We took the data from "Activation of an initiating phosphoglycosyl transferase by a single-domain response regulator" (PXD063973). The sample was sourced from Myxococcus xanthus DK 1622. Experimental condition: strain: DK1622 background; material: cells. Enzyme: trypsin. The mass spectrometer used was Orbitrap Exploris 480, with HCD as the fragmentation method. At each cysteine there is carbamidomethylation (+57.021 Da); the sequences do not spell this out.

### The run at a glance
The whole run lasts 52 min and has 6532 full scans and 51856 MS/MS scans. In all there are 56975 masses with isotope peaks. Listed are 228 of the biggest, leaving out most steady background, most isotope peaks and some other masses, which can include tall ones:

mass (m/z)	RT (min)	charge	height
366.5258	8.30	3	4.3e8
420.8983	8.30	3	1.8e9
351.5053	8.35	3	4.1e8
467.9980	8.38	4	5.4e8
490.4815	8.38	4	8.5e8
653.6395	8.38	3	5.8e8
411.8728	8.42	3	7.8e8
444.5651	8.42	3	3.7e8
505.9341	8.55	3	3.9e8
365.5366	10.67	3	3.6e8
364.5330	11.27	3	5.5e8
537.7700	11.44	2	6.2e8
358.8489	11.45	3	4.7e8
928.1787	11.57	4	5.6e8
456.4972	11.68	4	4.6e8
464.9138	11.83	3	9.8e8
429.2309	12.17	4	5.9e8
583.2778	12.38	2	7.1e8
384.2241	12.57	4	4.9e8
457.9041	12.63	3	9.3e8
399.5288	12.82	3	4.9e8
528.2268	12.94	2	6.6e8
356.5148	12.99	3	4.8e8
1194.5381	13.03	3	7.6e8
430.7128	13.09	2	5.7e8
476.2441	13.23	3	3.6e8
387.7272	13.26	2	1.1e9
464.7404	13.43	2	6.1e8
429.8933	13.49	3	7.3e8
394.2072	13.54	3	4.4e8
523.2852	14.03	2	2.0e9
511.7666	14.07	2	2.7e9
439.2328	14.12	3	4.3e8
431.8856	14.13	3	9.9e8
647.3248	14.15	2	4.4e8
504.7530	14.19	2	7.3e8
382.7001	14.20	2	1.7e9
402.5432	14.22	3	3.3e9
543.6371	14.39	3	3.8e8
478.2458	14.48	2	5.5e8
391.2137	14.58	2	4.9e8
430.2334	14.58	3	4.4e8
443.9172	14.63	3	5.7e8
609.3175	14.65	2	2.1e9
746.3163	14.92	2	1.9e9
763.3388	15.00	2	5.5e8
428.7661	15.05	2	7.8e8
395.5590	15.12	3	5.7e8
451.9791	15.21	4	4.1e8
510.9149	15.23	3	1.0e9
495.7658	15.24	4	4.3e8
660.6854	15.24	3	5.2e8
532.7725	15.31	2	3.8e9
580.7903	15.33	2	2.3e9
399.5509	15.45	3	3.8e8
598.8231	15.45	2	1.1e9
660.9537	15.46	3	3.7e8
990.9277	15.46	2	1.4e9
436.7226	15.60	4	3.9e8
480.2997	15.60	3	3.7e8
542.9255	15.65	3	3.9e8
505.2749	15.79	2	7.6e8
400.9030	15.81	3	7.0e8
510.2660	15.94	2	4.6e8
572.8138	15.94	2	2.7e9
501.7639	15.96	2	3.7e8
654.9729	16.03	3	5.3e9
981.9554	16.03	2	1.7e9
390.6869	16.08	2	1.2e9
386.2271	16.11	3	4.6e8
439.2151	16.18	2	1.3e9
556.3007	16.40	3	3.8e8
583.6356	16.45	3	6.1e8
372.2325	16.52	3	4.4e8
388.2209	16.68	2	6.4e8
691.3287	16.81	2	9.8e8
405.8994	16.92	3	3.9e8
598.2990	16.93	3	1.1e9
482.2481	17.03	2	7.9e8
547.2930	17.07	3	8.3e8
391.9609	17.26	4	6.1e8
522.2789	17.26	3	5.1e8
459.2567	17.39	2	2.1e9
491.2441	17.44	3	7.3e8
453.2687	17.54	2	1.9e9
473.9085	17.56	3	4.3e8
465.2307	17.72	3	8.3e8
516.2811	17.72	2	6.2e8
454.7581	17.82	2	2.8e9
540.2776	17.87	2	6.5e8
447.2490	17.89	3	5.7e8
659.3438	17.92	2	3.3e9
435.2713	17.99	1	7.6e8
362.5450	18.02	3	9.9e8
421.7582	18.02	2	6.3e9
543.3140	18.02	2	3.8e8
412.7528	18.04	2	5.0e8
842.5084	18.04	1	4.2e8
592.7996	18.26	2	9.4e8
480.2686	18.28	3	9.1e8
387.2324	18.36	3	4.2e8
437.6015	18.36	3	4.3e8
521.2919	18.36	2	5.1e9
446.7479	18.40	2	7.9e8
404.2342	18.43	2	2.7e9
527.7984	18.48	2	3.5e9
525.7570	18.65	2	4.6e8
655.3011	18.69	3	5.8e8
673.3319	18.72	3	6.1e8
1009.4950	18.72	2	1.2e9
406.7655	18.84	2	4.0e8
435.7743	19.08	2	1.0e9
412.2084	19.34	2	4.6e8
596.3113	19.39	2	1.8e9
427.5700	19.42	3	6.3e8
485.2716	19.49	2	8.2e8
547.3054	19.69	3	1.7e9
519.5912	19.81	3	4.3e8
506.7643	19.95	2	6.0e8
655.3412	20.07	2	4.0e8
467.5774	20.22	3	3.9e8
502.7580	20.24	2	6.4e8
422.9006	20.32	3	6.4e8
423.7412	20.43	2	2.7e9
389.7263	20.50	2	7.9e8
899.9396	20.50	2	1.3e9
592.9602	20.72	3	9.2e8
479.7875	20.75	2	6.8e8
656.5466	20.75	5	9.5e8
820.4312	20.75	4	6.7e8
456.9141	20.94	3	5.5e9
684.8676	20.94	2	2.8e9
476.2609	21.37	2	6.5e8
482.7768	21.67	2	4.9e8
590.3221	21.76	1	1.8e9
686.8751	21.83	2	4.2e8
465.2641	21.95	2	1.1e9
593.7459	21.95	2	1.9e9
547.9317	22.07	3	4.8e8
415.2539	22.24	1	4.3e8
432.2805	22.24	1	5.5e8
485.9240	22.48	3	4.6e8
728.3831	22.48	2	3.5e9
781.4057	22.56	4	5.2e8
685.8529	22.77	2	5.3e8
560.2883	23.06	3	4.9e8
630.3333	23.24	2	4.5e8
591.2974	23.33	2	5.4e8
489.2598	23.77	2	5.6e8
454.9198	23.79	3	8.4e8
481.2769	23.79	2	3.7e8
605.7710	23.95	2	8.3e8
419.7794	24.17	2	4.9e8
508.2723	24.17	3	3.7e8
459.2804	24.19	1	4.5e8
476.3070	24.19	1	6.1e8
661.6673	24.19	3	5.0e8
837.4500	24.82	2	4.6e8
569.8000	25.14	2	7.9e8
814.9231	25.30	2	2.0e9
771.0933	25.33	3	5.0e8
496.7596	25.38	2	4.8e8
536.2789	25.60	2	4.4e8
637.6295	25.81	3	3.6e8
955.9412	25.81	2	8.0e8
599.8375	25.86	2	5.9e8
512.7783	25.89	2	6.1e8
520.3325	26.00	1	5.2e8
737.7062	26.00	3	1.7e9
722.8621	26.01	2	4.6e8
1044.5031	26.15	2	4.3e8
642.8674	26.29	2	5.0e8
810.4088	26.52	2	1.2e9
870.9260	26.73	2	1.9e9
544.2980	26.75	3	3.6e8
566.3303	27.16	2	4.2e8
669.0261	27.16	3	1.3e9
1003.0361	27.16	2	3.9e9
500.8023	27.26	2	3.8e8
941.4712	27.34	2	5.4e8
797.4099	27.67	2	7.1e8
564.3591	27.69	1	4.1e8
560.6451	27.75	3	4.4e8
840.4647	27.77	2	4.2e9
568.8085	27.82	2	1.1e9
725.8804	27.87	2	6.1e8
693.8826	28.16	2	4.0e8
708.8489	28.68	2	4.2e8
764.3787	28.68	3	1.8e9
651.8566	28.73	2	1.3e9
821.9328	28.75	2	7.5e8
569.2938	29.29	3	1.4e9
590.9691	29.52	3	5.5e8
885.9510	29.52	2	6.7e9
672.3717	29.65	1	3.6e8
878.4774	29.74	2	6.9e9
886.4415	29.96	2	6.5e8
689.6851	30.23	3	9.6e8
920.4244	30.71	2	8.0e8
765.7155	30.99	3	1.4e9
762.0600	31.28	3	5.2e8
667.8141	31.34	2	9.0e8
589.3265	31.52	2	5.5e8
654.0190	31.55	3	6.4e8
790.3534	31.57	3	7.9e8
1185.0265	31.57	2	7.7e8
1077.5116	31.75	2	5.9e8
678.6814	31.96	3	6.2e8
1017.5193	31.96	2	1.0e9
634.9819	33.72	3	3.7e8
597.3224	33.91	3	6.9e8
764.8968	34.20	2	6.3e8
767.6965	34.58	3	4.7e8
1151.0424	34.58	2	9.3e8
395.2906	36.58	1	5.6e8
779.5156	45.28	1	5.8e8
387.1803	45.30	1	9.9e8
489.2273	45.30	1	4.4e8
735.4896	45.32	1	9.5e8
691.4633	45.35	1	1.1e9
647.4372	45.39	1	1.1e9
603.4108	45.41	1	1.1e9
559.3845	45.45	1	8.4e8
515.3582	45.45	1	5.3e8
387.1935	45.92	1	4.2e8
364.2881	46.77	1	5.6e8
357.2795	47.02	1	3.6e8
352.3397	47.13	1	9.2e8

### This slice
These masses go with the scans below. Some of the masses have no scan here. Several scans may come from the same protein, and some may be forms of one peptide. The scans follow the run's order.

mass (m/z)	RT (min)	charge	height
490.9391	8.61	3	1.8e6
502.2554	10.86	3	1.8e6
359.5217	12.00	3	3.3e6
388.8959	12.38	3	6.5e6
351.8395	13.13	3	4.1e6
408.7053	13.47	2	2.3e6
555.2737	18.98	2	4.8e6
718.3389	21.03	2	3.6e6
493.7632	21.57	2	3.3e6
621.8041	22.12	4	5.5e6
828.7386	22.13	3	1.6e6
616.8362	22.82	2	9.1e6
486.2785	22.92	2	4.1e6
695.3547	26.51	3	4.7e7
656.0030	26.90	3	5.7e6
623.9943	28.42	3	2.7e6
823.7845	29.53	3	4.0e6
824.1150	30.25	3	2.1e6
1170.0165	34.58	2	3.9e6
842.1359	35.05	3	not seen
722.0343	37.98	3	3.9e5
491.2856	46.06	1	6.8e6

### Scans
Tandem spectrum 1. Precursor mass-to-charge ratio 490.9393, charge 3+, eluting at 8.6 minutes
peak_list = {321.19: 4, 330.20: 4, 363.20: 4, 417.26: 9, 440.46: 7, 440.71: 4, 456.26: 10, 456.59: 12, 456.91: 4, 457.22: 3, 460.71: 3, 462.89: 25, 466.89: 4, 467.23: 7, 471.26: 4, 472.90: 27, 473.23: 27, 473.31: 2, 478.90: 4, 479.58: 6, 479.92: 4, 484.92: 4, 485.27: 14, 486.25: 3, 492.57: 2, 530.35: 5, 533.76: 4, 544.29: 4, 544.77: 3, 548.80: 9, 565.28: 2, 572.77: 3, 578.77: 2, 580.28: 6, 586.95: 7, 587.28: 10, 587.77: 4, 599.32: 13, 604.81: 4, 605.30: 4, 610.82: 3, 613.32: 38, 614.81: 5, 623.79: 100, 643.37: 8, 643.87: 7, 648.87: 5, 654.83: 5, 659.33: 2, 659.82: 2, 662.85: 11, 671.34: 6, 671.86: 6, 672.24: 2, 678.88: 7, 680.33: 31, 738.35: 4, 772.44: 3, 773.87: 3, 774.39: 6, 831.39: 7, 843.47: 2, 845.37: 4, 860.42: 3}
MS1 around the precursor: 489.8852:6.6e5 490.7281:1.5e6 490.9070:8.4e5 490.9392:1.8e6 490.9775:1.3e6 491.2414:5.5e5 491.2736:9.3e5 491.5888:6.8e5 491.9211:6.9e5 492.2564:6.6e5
Assignments: y11(2+) = 643.37, y12(2+) = 678.88, b10(2+) = 548.80, b11(2+) = 613.32, b12(2+) = 662.85, y4-NH3 = 473.23, b11-NH3(2+) = 604.81, precursor-NH3(3+) = 485.27
What it could be:
#1 NATRPALTRDEVK (prob. 0.55)

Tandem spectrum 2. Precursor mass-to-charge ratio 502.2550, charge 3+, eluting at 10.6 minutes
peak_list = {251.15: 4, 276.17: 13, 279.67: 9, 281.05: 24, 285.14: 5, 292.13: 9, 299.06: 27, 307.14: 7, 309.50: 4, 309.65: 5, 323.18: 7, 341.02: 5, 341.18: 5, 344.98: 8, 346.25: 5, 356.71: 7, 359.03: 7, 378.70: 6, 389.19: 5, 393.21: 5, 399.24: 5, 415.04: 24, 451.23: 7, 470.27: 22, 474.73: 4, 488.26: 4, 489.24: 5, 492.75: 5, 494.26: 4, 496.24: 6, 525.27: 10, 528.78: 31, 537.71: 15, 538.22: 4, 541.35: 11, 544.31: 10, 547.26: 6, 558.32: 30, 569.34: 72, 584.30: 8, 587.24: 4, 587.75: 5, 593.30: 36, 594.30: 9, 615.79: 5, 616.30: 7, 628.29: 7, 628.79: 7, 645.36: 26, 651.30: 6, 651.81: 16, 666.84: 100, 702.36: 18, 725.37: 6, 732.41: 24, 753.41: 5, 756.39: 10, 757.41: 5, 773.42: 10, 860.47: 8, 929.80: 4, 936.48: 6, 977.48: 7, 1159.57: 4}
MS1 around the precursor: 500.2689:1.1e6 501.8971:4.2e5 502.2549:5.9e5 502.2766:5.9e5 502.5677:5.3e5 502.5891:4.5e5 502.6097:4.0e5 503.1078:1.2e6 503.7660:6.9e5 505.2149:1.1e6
Assignments: y6(2+) = 356.71, y9(2+) = 528.78, y10(2+) = 593.30, y11(2+) = 666.84, y12(2+) = 702.36, y10-H2O(2+) = 584.30
What it could be:
#1 TAFESQEGRPVQR (prob. 0.90)
Likely also present: RIEAVYQSPDKAK (3+), giving y3 = 346.25, b3 = 399.24, b4 = 470.27, y5 = 558.32, b5 = 569.34, y6 = 645.36, b6 = 732.41, y7 = 773.42, b7 = 860.47, y8 = 936.48

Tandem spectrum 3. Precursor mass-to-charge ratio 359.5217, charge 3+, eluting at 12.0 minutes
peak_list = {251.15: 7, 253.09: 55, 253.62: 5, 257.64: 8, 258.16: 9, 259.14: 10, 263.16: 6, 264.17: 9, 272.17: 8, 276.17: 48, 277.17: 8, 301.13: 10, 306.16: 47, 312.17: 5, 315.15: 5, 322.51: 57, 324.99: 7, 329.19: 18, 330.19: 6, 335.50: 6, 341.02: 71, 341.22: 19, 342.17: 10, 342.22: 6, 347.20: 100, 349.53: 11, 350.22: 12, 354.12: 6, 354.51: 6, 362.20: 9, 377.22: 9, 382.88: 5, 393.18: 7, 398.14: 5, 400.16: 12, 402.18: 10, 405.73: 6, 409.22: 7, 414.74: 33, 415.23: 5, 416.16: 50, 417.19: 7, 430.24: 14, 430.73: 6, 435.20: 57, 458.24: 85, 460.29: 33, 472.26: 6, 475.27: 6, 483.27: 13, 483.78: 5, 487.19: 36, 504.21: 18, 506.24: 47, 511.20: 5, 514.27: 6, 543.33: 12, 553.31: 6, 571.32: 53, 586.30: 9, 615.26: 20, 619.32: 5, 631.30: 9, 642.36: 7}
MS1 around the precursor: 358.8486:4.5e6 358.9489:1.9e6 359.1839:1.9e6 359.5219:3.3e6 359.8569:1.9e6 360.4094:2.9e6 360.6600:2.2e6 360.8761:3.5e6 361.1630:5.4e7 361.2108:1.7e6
Assignments: y2 = 306.16, y3 = 435.20, y4 = 506.24, y4(2+) = 253.62, y5 = 619.32, b2 = 258.16, b3 = 329.19, b4 = 458.24, b5 = 571.32, b6 = 642.36, y3-H2O = 417.19, b3-NH3 = 312.17, b5-H2O = 553.31, a4 = 430.24, a5 = 543.33
What it could be:
#1 TRAELAEMR (prob. 0.99)
Likely also present: DHYAQLATR (3+), giving b2 = 253.09, y2 = 276.17, y3 = 347.20, b3 = 416.16, y4 = 460.29, b4 = 487.19, b5 = 615.26

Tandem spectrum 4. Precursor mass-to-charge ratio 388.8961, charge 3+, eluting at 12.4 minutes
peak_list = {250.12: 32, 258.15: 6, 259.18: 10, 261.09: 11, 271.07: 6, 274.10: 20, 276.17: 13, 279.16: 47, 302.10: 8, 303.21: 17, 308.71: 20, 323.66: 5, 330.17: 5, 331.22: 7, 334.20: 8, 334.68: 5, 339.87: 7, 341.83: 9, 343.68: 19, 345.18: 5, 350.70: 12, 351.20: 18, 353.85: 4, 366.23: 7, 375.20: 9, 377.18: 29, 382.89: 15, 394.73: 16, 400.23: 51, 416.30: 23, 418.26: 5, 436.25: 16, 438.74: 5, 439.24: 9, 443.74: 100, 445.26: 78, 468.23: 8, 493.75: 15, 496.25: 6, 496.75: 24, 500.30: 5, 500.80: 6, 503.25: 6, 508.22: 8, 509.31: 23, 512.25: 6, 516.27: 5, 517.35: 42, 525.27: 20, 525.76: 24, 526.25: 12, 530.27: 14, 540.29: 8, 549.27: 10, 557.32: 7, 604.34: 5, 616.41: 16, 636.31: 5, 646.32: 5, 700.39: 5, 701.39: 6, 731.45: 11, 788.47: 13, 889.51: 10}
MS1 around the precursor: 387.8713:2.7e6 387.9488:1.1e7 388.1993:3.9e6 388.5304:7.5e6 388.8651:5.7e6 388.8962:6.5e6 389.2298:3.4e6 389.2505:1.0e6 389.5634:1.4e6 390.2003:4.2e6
Assignments: nothing assigned
What it could be: none found

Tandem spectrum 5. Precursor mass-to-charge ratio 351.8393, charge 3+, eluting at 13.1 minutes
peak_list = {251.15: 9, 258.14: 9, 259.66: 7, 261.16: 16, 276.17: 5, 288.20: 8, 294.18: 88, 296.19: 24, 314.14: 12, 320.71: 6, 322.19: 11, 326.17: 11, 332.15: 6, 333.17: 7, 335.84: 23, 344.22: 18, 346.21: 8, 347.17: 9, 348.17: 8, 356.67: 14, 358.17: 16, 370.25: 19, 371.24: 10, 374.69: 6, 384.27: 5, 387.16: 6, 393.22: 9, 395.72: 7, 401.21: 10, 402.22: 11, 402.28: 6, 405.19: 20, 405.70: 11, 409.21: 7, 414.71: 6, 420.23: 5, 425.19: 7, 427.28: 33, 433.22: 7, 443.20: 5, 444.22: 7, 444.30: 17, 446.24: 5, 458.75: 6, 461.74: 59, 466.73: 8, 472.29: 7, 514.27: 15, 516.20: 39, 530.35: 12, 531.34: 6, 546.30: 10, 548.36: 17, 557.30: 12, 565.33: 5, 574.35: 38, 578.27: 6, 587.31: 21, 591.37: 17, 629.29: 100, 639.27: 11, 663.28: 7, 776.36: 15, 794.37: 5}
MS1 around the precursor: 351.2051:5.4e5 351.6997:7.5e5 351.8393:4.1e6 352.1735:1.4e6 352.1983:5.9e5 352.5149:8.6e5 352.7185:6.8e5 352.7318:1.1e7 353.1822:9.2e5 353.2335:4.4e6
Assignments: y2 = 294.18, y3 = 409.21, y6(2+) = 405.19, y7(2+) = 461.74
What it could be:
#1 MLERDDFK (prob. 0.98)

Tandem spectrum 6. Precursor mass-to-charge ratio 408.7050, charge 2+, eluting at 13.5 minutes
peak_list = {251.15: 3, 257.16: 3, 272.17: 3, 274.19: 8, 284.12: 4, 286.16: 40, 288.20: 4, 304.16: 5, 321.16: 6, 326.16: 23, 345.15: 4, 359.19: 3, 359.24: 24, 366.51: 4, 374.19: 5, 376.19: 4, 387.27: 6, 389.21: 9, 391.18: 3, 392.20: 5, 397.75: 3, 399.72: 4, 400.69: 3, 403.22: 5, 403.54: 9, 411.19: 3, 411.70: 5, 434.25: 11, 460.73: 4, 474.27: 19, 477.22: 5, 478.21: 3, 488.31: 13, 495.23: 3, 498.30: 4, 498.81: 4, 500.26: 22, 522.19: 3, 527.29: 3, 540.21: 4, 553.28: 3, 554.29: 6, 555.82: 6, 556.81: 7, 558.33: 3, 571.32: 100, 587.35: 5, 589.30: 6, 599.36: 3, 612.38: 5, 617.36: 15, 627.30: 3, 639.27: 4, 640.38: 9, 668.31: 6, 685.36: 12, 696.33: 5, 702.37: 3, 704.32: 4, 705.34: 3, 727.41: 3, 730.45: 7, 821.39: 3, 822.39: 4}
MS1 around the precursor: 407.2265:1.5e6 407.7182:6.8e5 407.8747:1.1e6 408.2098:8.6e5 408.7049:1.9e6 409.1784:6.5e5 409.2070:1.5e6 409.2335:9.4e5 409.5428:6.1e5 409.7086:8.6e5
Assignments: y2 = 288.20, y3 = 359.24, y4 = 474.27, y5 = 571.32, y5(2+) = 286.16, y6 = 685.36, y5-NH3 = 554.29, internal PDA = 284.12
What it could be:
#1 MNPDALR (prob. 0.90)
Likely also present: HAEDSVVVVDR (3+), giving y3 = 389.21, b5 = 540.21, y5 = 587.35, b6 = 639.27

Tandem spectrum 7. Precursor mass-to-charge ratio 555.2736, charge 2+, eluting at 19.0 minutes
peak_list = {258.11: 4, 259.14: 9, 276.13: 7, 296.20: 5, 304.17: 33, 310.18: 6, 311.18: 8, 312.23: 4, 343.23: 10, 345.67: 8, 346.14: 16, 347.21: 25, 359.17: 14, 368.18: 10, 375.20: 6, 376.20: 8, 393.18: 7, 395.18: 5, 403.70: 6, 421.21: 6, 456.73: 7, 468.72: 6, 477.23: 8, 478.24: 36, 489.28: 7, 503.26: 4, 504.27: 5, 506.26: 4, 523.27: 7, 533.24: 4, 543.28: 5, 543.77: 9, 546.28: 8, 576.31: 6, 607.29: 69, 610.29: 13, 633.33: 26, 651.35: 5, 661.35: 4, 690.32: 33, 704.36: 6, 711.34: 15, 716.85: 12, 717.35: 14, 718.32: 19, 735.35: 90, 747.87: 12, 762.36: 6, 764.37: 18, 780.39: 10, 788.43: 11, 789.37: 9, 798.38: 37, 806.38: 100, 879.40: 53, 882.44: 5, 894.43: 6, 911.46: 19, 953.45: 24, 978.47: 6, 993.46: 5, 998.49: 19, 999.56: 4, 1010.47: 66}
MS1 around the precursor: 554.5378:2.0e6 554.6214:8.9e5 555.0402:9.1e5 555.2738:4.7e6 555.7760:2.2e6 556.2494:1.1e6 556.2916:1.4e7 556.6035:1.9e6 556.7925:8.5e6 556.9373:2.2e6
Assignments: y3 = 347.21, y4 = 478.24, y5 = 607.29, y6 = 735.35, y6(2+) = 368.18, y7 = 806.38, y7(2+) = 403.70, y8 = 953.45, y8(2+) = 477.23, y9 = 1010.47, b3 = 304.17, b4 = 375.20, b5 = 503.26, y6-NH3 = 718.32, y6-H2O(2+) = 359.17, y7-NH3(2+) = 395.18, y8-NH3(2+) = 468.72, internal QE = 258.11, internal GFA = 276.13
What it could be:
#1 VGFAQEMTAR (prob. 0.99)
Likely also present: MVDMGSLGSGR (2+), giving b3 = 346.14, y4 = 376.20, y5 = 489.28, y6 = 576.31, y7 = 633.33, y8 = 764.37, y9 = 879.40, y10 = 978.47

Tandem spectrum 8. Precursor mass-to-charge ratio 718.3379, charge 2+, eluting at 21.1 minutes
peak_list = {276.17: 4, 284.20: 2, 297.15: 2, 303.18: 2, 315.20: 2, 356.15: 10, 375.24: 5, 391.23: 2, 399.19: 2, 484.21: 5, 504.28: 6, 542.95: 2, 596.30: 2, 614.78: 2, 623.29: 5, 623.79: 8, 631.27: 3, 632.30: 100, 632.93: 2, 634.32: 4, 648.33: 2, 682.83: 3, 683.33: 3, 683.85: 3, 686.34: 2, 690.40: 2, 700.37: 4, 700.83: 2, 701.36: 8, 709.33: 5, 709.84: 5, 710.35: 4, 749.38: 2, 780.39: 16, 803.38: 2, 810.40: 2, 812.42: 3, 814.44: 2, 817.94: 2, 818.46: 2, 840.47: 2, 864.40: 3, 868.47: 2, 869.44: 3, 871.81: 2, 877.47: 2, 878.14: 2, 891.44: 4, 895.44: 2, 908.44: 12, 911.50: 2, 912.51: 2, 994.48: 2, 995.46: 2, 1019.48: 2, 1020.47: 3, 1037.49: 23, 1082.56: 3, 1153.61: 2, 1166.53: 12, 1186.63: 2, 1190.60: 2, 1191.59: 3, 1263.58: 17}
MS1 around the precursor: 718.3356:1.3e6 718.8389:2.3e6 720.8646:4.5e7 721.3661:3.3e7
Assignments: y2 = 276.17, y3 = 375.24, y4 = 504.28, y6 = 780.39, y7 = 908.44, y8 = 1037.49, y9 = 1166.53, y10 = 1263.58, y10(2+) = 632.30, y11(2+) = 682.83, b4 = 399.19, y7-NH3 = 891.44, y8-H2O = 1019.48, y8-NH3 = 1020.47, y10-H2O(2+) = 623.29, y10-NH3(2+) = 623.79, precursor-H2O(2+) = 709.33, internal PEE = 356.15, internal PEEQ = 484.21, internal PEEQF = 631.27, y11(2+)+i = 683.33, precursor-H2O(2+)+i = 709.84
What it could be:
#1 ATPEEQFEEVTR (prob. 0.99)

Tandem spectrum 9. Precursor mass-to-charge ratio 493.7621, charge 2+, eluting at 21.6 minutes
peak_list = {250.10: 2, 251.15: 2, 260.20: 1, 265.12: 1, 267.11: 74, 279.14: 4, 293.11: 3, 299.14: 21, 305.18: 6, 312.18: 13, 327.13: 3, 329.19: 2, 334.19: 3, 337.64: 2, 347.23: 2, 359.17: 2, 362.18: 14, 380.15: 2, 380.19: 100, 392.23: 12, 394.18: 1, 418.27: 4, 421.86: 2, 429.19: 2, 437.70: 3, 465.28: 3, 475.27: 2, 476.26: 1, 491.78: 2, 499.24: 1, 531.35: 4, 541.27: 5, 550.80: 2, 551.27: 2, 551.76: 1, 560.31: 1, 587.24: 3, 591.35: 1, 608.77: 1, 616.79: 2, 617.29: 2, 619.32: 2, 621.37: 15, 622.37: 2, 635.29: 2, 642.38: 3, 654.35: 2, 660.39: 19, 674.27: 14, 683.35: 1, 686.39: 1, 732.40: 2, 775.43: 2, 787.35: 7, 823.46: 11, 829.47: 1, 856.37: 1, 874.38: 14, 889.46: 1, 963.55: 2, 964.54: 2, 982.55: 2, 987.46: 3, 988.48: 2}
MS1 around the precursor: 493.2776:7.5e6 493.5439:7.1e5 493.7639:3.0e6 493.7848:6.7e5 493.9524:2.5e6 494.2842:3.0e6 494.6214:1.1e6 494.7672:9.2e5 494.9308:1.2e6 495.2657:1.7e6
Assignments: y3 = 305.18, y4 = 418.27, y5 = 531.35, y6 = 660.39, y7 = 823.46, b2 = 327.13, y6-H2O = 642.38, a2 = 299.14
What it could be:
#1 YYELLSAK (prob. 0.99)
Likely also present: DMMNLSLSCDHR (3+), giving y2 = 312.18, y4 = 587.24, y5 = 674.27, y6 = 787.35, y7 = 874.38, y8 = 987.46

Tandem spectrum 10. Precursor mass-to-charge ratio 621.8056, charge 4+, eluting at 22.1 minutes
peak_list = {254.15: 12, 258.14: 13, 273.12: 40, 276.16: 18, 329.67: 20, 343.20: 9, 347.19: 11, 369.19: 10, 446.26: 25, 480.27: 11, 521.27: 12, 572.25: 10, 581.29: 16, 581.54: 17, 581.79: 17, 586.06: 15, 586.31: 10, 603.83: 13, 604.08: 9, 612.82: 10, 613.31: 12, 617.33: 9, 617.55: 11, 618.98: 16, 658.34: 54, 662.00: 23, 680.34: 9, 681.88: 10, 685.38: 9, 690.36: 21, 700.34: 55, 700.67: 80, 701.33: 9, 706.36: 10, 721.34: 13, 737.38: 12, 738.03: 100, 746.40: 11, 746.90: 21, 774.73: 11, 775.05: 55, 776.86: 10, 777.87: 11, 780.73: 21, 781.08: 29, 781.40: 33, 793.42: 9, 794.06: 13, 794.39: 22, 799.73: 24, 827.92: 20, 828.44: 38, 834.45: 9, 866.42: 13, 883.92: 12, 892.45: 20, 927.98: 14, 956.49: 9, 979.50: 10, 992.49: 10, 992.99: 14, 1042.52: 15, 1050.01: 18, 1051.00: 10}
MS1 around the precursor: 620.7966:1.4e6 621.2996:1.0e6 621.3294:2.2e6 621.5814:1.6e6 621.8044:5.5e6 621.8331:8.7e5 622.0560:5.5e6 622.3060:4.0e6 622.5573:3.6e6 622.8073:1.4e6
Assignments: y2 = 276.16, y3 = 347.19, y4 = 446.26, y6 = 658.34, y6(2+) = 329.67, y8 = 828.44, y9 = 956.49, y11(2+) = 603.83, y12(2+) = 681.88, y13(2+) = 746.40, y14(2+) = 827.92, y15(2+) = 892.45, y16(2+) = 927.98, y16(3+) = 618.98, y17(2+) = 992.49, y17(3+) = 662.00, y18(2+) = 1050.01, y18(3+) = 700.34, y19(3+) = 738.03, y20(3+) = 780.73, y21(3+) = 799.73, b3 = 273.12, y2-H2O = 258.14, precursor-NH3(4+) = 617.55, y18(3+)+i = 700.67, y17(2+)+i = 992.99
What it could be:
#1 SGQLDEAEYERHLQGLPDVAEK (prob. 0.99)
Likely also present: AASEAHLLKPGTDVLLEGEAHAPR (4+), giving y4 = 480.27, b7 = 680.34, b8 = 793.42, y8 = 866.42, y9 = 979.50

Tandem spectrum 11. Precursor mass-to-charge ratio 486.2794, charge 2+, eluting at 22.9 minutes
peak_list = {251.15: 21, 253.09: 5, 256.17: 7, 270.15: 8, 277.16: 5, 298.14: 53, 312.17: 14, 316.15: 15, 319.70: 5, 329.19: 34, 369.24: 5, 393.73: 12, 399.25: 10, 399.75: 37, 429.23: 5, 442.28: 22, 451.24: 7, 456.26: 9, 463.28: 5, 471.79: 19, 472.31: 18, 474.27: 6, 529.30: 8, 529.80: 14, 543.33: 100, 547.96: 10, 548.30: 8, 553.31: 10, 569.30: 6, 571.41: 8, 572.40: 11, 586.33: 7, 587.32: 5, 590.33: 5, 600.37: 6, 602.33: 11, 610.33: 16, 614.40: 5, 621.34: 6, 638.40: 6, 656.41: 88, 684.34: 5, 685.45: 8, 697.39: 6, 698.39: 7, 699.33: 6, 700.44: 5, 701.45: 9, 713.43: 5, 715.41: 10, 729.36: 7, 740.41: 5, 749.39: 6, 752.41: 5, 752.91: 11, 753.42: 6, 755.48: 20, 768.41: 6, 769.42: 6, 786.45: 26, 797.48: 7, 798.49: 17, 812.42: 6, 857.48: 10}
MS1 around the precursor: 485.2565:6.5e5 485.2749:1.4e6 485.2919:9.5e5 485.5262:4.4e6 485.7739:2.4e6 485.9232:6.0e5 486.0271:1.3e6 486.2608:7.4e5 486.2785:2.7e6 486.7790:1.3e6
Assignments: y3 = 329.19, y4 = 442.28, y5 = 543.33, y6 = 656.41, y7 = 755.48, b3 = 316.15, b4 = 429.23, y3-NH3 = 312.17, y6-H2O = 638.40, y6-H2O(2+) = 319.70, y7-H2O(2+) = 369.24, b3-H2O = 298.14
What it could be:
#1 DTVLTLPGR (prob. 0.99)

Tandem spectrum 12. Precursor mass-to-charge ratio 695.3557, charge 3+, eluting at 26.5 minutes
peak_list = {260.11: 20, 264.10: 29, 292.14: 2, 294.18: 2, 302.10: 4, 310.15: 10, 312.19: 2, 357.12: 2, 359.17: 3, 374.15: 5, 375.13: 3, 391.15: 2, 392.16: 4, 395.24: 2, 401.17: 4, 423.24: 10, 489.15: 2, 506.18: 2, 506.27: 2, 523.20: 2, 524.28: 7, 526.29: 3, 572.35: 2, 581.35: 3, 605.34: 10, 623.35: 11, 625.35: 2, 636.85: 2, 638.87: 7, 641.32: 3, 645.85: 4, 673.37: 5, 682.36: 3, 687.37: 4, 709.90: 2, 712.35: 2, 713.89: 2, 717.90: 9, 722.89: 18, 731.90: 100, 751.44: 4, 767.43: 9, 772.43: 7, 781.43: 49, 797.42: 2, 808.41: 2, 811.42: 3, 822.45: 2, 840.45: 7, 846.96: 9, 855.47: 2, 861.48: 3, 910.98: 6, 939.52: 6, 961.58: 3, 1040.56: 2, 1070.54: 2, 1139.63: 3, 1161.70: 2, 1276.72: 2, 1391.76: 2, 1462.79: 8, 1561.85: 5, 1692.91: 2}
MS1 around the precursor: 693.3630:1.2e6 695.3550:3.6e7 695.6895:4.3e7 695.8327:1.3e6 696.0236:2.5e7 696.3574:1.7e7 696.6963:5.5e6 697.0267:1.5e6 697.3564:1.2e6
Assignments: nothing assigned
What it could be: no peptide assigned

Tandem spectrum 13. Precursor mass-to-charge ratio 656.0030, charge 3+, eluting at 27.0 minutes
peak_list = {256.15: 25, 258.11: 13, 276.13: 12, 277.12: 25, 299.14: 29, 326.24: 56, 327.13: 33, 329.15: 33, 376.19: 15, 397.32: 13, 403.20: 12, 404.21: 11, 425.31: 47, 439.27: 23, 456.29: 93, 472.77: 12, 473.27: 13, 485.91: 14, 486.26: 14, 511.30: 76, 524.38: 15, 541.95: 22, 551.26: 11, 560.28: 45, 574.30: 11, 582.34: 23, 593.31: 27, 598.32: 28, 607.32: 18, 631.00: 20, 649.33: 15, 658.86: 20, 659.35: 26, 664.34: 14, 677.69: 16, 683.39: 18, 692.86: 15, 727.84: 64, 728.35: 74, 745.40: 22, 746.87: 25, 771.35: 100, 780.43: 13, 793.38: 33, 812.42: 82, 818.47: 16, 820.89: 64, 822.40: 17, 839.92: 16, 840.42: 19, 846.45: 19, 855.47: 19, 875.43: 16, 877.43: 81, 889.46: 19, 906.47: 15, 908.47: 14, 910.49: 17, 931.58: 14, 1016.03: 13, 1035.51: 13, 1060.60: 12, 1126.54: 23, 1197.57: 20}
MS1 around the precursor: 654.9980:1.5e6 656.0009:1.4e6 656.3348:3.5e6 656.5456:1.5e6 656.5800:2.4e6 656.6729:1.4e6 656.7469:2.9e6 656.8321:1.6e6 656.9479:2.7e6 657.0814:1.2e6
Assignments: y4 = 574.30, y12(2+) = 727.84, y13(2+) = 771.35, y14(2+) = 820.89, y15(2+) = 877.43, b3 = 326.24, b4 = 425.31, a4 = 397.32, internal PGFT = 403.20
What it could be:
#1 VLLVSPGFTESDFRENR (prob. 0.90)
Likely also present: HGVQELEIELQSQLSKK (3+), giving b5 = 551.26, b6 = 664.34, b7 = 793.38, y7 = 818.47, b8 = 906.47, b9 = 1035.51, y9 = 1060.60

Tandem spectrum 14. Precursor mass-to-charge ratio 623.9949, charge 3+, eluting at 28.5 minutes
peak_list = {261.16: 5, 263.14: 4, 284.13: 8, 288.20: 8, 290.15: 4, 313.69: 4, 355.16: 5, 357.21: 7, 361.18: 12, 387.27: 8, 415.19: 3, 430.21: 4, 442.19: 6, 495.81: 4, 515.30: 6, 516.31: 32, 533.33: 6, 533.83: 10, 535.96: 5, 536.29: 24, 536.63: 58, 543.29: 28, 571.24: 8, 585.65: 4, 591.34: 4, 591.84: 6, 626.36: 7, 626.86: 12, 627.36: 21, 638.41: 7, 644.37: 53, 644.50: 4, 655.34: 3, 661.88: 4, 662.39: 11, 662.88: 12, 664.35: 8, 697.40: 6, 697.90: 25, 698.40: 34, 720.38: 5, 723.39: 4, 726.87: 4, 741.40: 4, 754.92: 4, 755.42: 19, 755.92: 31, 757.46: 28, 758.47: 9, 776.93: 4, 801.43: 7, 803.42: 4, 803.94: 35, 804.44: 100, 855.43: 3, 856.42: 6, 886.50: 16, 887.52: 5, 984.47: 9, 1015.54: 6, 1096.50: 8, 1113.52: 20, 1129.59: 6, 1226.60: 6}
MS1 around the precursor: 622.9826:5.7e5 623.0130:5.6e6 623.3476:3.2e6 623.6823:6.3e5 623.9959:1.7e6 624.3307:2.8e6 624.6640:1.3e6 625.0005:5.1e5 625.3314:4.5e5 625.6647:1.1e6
Assignments: nothing assigned
What it could be: no peptide assigned

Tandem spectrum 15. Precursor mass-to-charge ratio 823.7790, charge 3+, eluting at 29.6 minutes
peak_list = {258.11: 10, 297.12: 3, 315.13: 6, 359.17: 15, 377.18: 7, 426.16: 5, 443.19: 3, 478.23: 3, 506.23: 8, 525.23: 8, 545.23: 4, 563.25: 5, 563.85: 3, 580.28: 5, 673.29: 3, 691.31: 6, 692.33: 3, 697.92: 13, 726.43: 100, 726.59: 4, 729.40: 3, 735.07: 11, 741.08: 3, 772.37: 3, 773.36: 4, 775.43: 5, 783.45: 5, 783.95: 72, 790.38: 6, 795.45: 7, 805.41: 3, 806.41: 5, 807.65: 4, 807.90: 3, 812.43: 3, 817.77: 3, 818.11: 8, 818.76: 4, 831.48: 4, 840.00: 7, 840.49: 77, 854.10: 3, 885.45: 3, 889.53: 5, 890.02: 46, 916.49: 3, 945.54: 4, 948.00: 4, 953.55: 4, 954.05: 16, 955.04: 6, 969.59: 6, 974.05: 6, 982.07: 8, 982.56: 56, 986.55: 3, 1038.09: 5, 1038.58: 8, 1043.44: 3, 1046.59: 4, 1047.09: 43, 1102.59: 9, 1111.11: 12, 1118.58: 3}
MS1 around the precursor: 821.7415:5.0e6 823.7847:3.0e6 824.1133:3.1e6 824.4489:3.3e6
Assignments: y9 = 969.59, y13(2+) = 697.92, y14(2+) = 726.43, y15(2+) = 783.45, y17(2+) = 889.53, y19(2+) = 982.07, y20(2+) = 1046.59, b3 = 377.18, b4 = 506.23, b5 = 563.25, b6 = 691.31, b7 = 790.38, y16-NH3(2+) = 831.48, y20-NH3(2+) = 1038.09, b3-H2O = 359.17, b6-H2O = 673.29, b7-H2O = 772.37, b8-H2O = 885.45, a4 = 478.23, internal QEG-H2O = 297.12, internal QEG = 315.13, internal QEGQ = 443.19, y15(2+)+i = 783.95, y17(2+)+i = 890.02, y19(2+)+i = 982.56, y20(2+)+i = 1047.09
What it could be:
#1 FTQEGQVLNGPATRPLAAFPVVR isolated at M+1 (prob. 0.90)

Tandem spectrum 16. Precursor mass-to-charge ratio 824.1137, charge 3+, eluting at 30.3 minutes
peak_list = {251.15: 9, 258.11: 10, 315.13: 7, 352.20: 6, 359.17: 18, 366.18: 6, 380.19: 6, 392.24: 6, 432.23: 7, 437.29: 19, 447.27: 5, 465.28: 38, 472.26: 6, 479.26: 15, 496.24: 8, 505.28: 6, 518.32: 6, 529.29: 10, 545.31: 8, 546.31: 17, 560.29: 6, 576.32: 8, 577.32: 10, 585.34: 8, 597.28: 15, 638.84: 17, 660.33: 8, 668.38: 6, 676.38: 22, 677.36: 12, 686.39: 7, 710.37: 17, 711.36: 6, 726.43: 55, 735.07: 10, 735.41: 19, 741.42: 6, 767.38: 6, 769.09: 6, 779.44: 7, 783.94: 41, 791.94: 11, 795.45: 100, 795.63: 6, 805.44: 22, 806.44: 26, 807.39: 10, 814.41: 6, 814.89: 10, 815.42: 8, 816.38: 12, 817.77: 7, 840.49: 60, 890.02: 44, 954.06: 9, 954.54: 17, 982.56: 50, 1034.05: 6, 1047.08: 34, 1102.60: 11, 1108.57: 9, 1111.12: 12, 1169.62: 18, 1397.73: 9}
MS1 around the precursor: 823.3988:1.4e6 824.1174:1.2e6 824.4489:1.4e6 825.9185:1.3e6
Assignments: y4 = 432.23, y15(2+) = 840.49, y16(2+) = 890.02, y20(2+) = 1047.08, y10-H2O(2+) = 576.32, b4-H2O = 359.17, precursor-H2O(3+) = 817.77
What it could be:
#1 AYAAAGADVVLAARRLPELEDAAR isolated at M+1 (prob. 0.60)

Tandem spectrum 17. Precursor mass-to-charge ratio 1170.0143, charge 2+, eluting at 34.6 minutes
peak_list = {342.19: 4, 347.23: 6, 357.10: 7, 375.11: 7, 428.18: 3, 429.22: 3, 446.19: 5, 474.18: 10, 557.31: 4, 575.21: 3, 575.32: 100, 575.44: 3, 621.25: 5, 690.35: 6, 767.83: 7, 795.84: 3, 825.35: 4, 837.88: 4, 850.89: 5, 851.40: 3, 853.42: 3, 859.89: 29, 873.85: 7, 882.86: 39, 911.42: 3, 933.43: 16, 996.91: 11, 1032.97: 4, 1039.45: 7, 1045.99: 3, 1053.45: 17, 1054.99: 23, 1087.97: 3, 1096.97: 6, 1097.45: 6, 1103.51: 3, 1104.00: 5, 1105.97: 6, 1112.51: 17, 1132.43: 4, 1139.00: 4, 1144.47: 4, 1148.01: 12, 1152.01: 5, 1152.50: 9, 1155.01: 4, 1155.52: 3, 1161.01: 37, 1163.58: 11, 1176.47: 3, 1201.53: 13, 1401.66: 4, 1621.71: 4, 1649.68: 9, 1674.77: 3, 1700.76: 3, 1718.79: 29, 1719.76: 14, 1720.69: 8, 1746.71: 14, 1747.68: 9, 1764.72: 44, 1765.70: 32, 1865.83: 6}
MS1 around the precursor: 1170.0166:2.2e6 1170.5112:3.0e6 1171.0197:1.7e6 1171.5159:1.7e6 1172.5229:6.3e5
Assignments: nothing assigned
What it could be: not identified

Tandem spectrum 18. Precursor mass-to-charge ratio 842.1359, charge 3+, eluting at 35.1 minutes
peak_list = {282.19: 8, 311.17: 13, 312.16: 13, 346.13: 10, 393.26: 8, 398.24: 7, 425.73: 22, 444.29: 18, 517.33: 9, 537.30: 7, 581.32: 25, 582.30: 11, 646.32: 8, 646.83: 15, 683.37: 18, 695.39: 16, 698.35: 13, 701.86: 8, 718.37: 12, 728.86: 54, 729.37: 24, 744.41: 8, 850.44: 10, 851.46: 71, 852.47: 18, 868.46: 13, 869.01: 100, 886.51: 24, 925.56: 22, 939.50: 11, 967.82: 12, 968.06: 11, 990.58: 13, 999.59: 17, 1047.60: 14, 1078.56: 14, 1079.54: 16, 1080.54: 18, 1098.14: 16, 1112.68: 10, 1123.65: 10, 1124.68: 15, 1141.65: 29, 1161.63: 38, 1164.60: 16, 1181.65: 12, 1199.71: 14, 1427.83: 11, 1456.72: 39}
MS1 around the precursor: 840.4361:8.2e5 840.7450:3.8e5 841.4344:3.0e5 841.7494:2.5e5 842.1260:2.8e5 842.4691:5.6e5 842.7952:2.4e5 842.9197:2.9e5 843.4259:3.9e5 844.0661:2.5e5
Assignments: y4 = 444.29, y10 = 999.59, y11 = 1112.68, y12 = 1199.71, y14 = 1427.83, y17(2+) = 869.01, y18(2+) = 925.56, y20(2+) = 1047.60, y21(2+) = 1098.14, y22(2+) = 1141.65, b3-H2O = 312.16, internal TDE = 346.13
What it could be:
#1 ELSTDELPLVEVSLGGAEKLPVTK (prob. 0.90)

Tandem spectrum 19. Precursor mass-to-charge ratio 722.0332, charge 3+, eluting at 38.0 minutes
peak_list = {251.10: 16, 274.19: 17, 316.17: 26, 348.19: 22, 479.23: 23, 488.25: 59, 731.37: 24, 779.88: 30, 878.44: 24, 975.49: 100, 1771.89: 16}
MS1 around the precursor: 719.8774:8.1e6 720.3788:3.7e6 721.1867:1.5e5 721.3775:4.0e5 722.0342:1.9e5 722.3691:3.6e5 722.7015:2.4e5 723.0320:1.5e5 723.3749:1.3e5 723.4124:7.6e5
Assignments: y6 = 731.37, y7 = 878.44, y8 = 975.49, y8(2+) = 488.25, b3 = 348.19
What it could be:
#1 FLSDALTGAEAIPFLNAEER (prob. 0.60)

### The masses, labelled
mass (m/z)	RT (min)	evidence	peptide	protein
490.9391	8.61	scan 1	NATRPALTRDEVK (uncertain)	tyrS, if the peptide is right
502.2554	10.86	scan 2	TAFESQEGRPVQR	Non-ribosomal peptide synthase (Q1D3K4)
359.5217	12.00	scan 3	TRAELAEMR	tyrS
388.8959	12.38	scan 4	unassigned	-
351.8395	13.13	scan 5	MLERDDFK	tyrS
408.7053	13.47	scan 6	MNPDALR	tyrS
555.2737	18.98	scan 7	VGFAQEMTAR	tyrS
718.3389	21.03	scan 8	ATPEEQFEEVTR	tyrS
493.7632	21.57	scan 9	YYELLSAK	tyrS
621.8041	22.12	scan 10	SGQLDEAEYERHLQGLPDVAEK	Uncharacterized protein (Q1D281)
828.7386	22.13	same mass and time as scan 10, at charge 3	SGQLDEAEYERHLQGLPDVAEK	Uncharacterized protein (Q1D281)
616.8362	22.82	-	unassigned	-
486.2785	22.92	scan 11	DTVLTLPGR	Oxidoreductase, short-chain dehydrogenase/reductase family (Q1DAW1)
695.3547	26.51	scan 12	unassigned	-
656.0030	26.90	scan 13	VLLVSPGFTESDFRENR	Oxidoreductase, short-chain dehydrogenase/reductase family (Q1DAW1)
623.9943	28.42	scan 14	unassigned	-
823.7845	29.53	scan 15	FTQEGQVLNGPATRPLAAFPVVR isolated at M+1	Iron-sulfur cluster-binding protein, Rieske family (Q1CY29)
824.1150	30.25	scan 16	AYAAAGADVVLAARRLPELEDAAR isolated at M+1 (uncertain)	Oxidoreductase, short-chain dehydrogenase/reductase family (Q1DAW1), if the peptide is right
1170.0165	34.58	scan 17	unassigned	-
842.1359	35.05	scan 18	ELSTDELPLVEVSLGGAEKLPVTK	tyrS
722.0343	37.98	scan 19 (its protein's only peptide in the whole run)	FLSDALTGAEAIPFLNAEER (uncertain)	Ferritin (Q1D1B0), if the peptide is right (rests on one peptide)
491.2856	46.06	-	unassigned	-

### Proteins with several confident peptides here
- Scans 3, 5, 6, 7, 8, 9 and 18: 7 peptides of Tyrosine--tRNA ligase (tyrS, Q1D838). These scans cover residues 1-7, 9-20, 157-164, 278-294, 309-318 and 340-363 of its 420 residues. Scan 1 may belong here too.
- Scans 11 and 13: 2 peptides of Oxidoreductase, short-chain dehydrogenase/reductase family (MXAN_1977, Q1DAW1). These scans cover residues 187-203 and 238-246 of its 275 residues. Scan 16 may belong here too.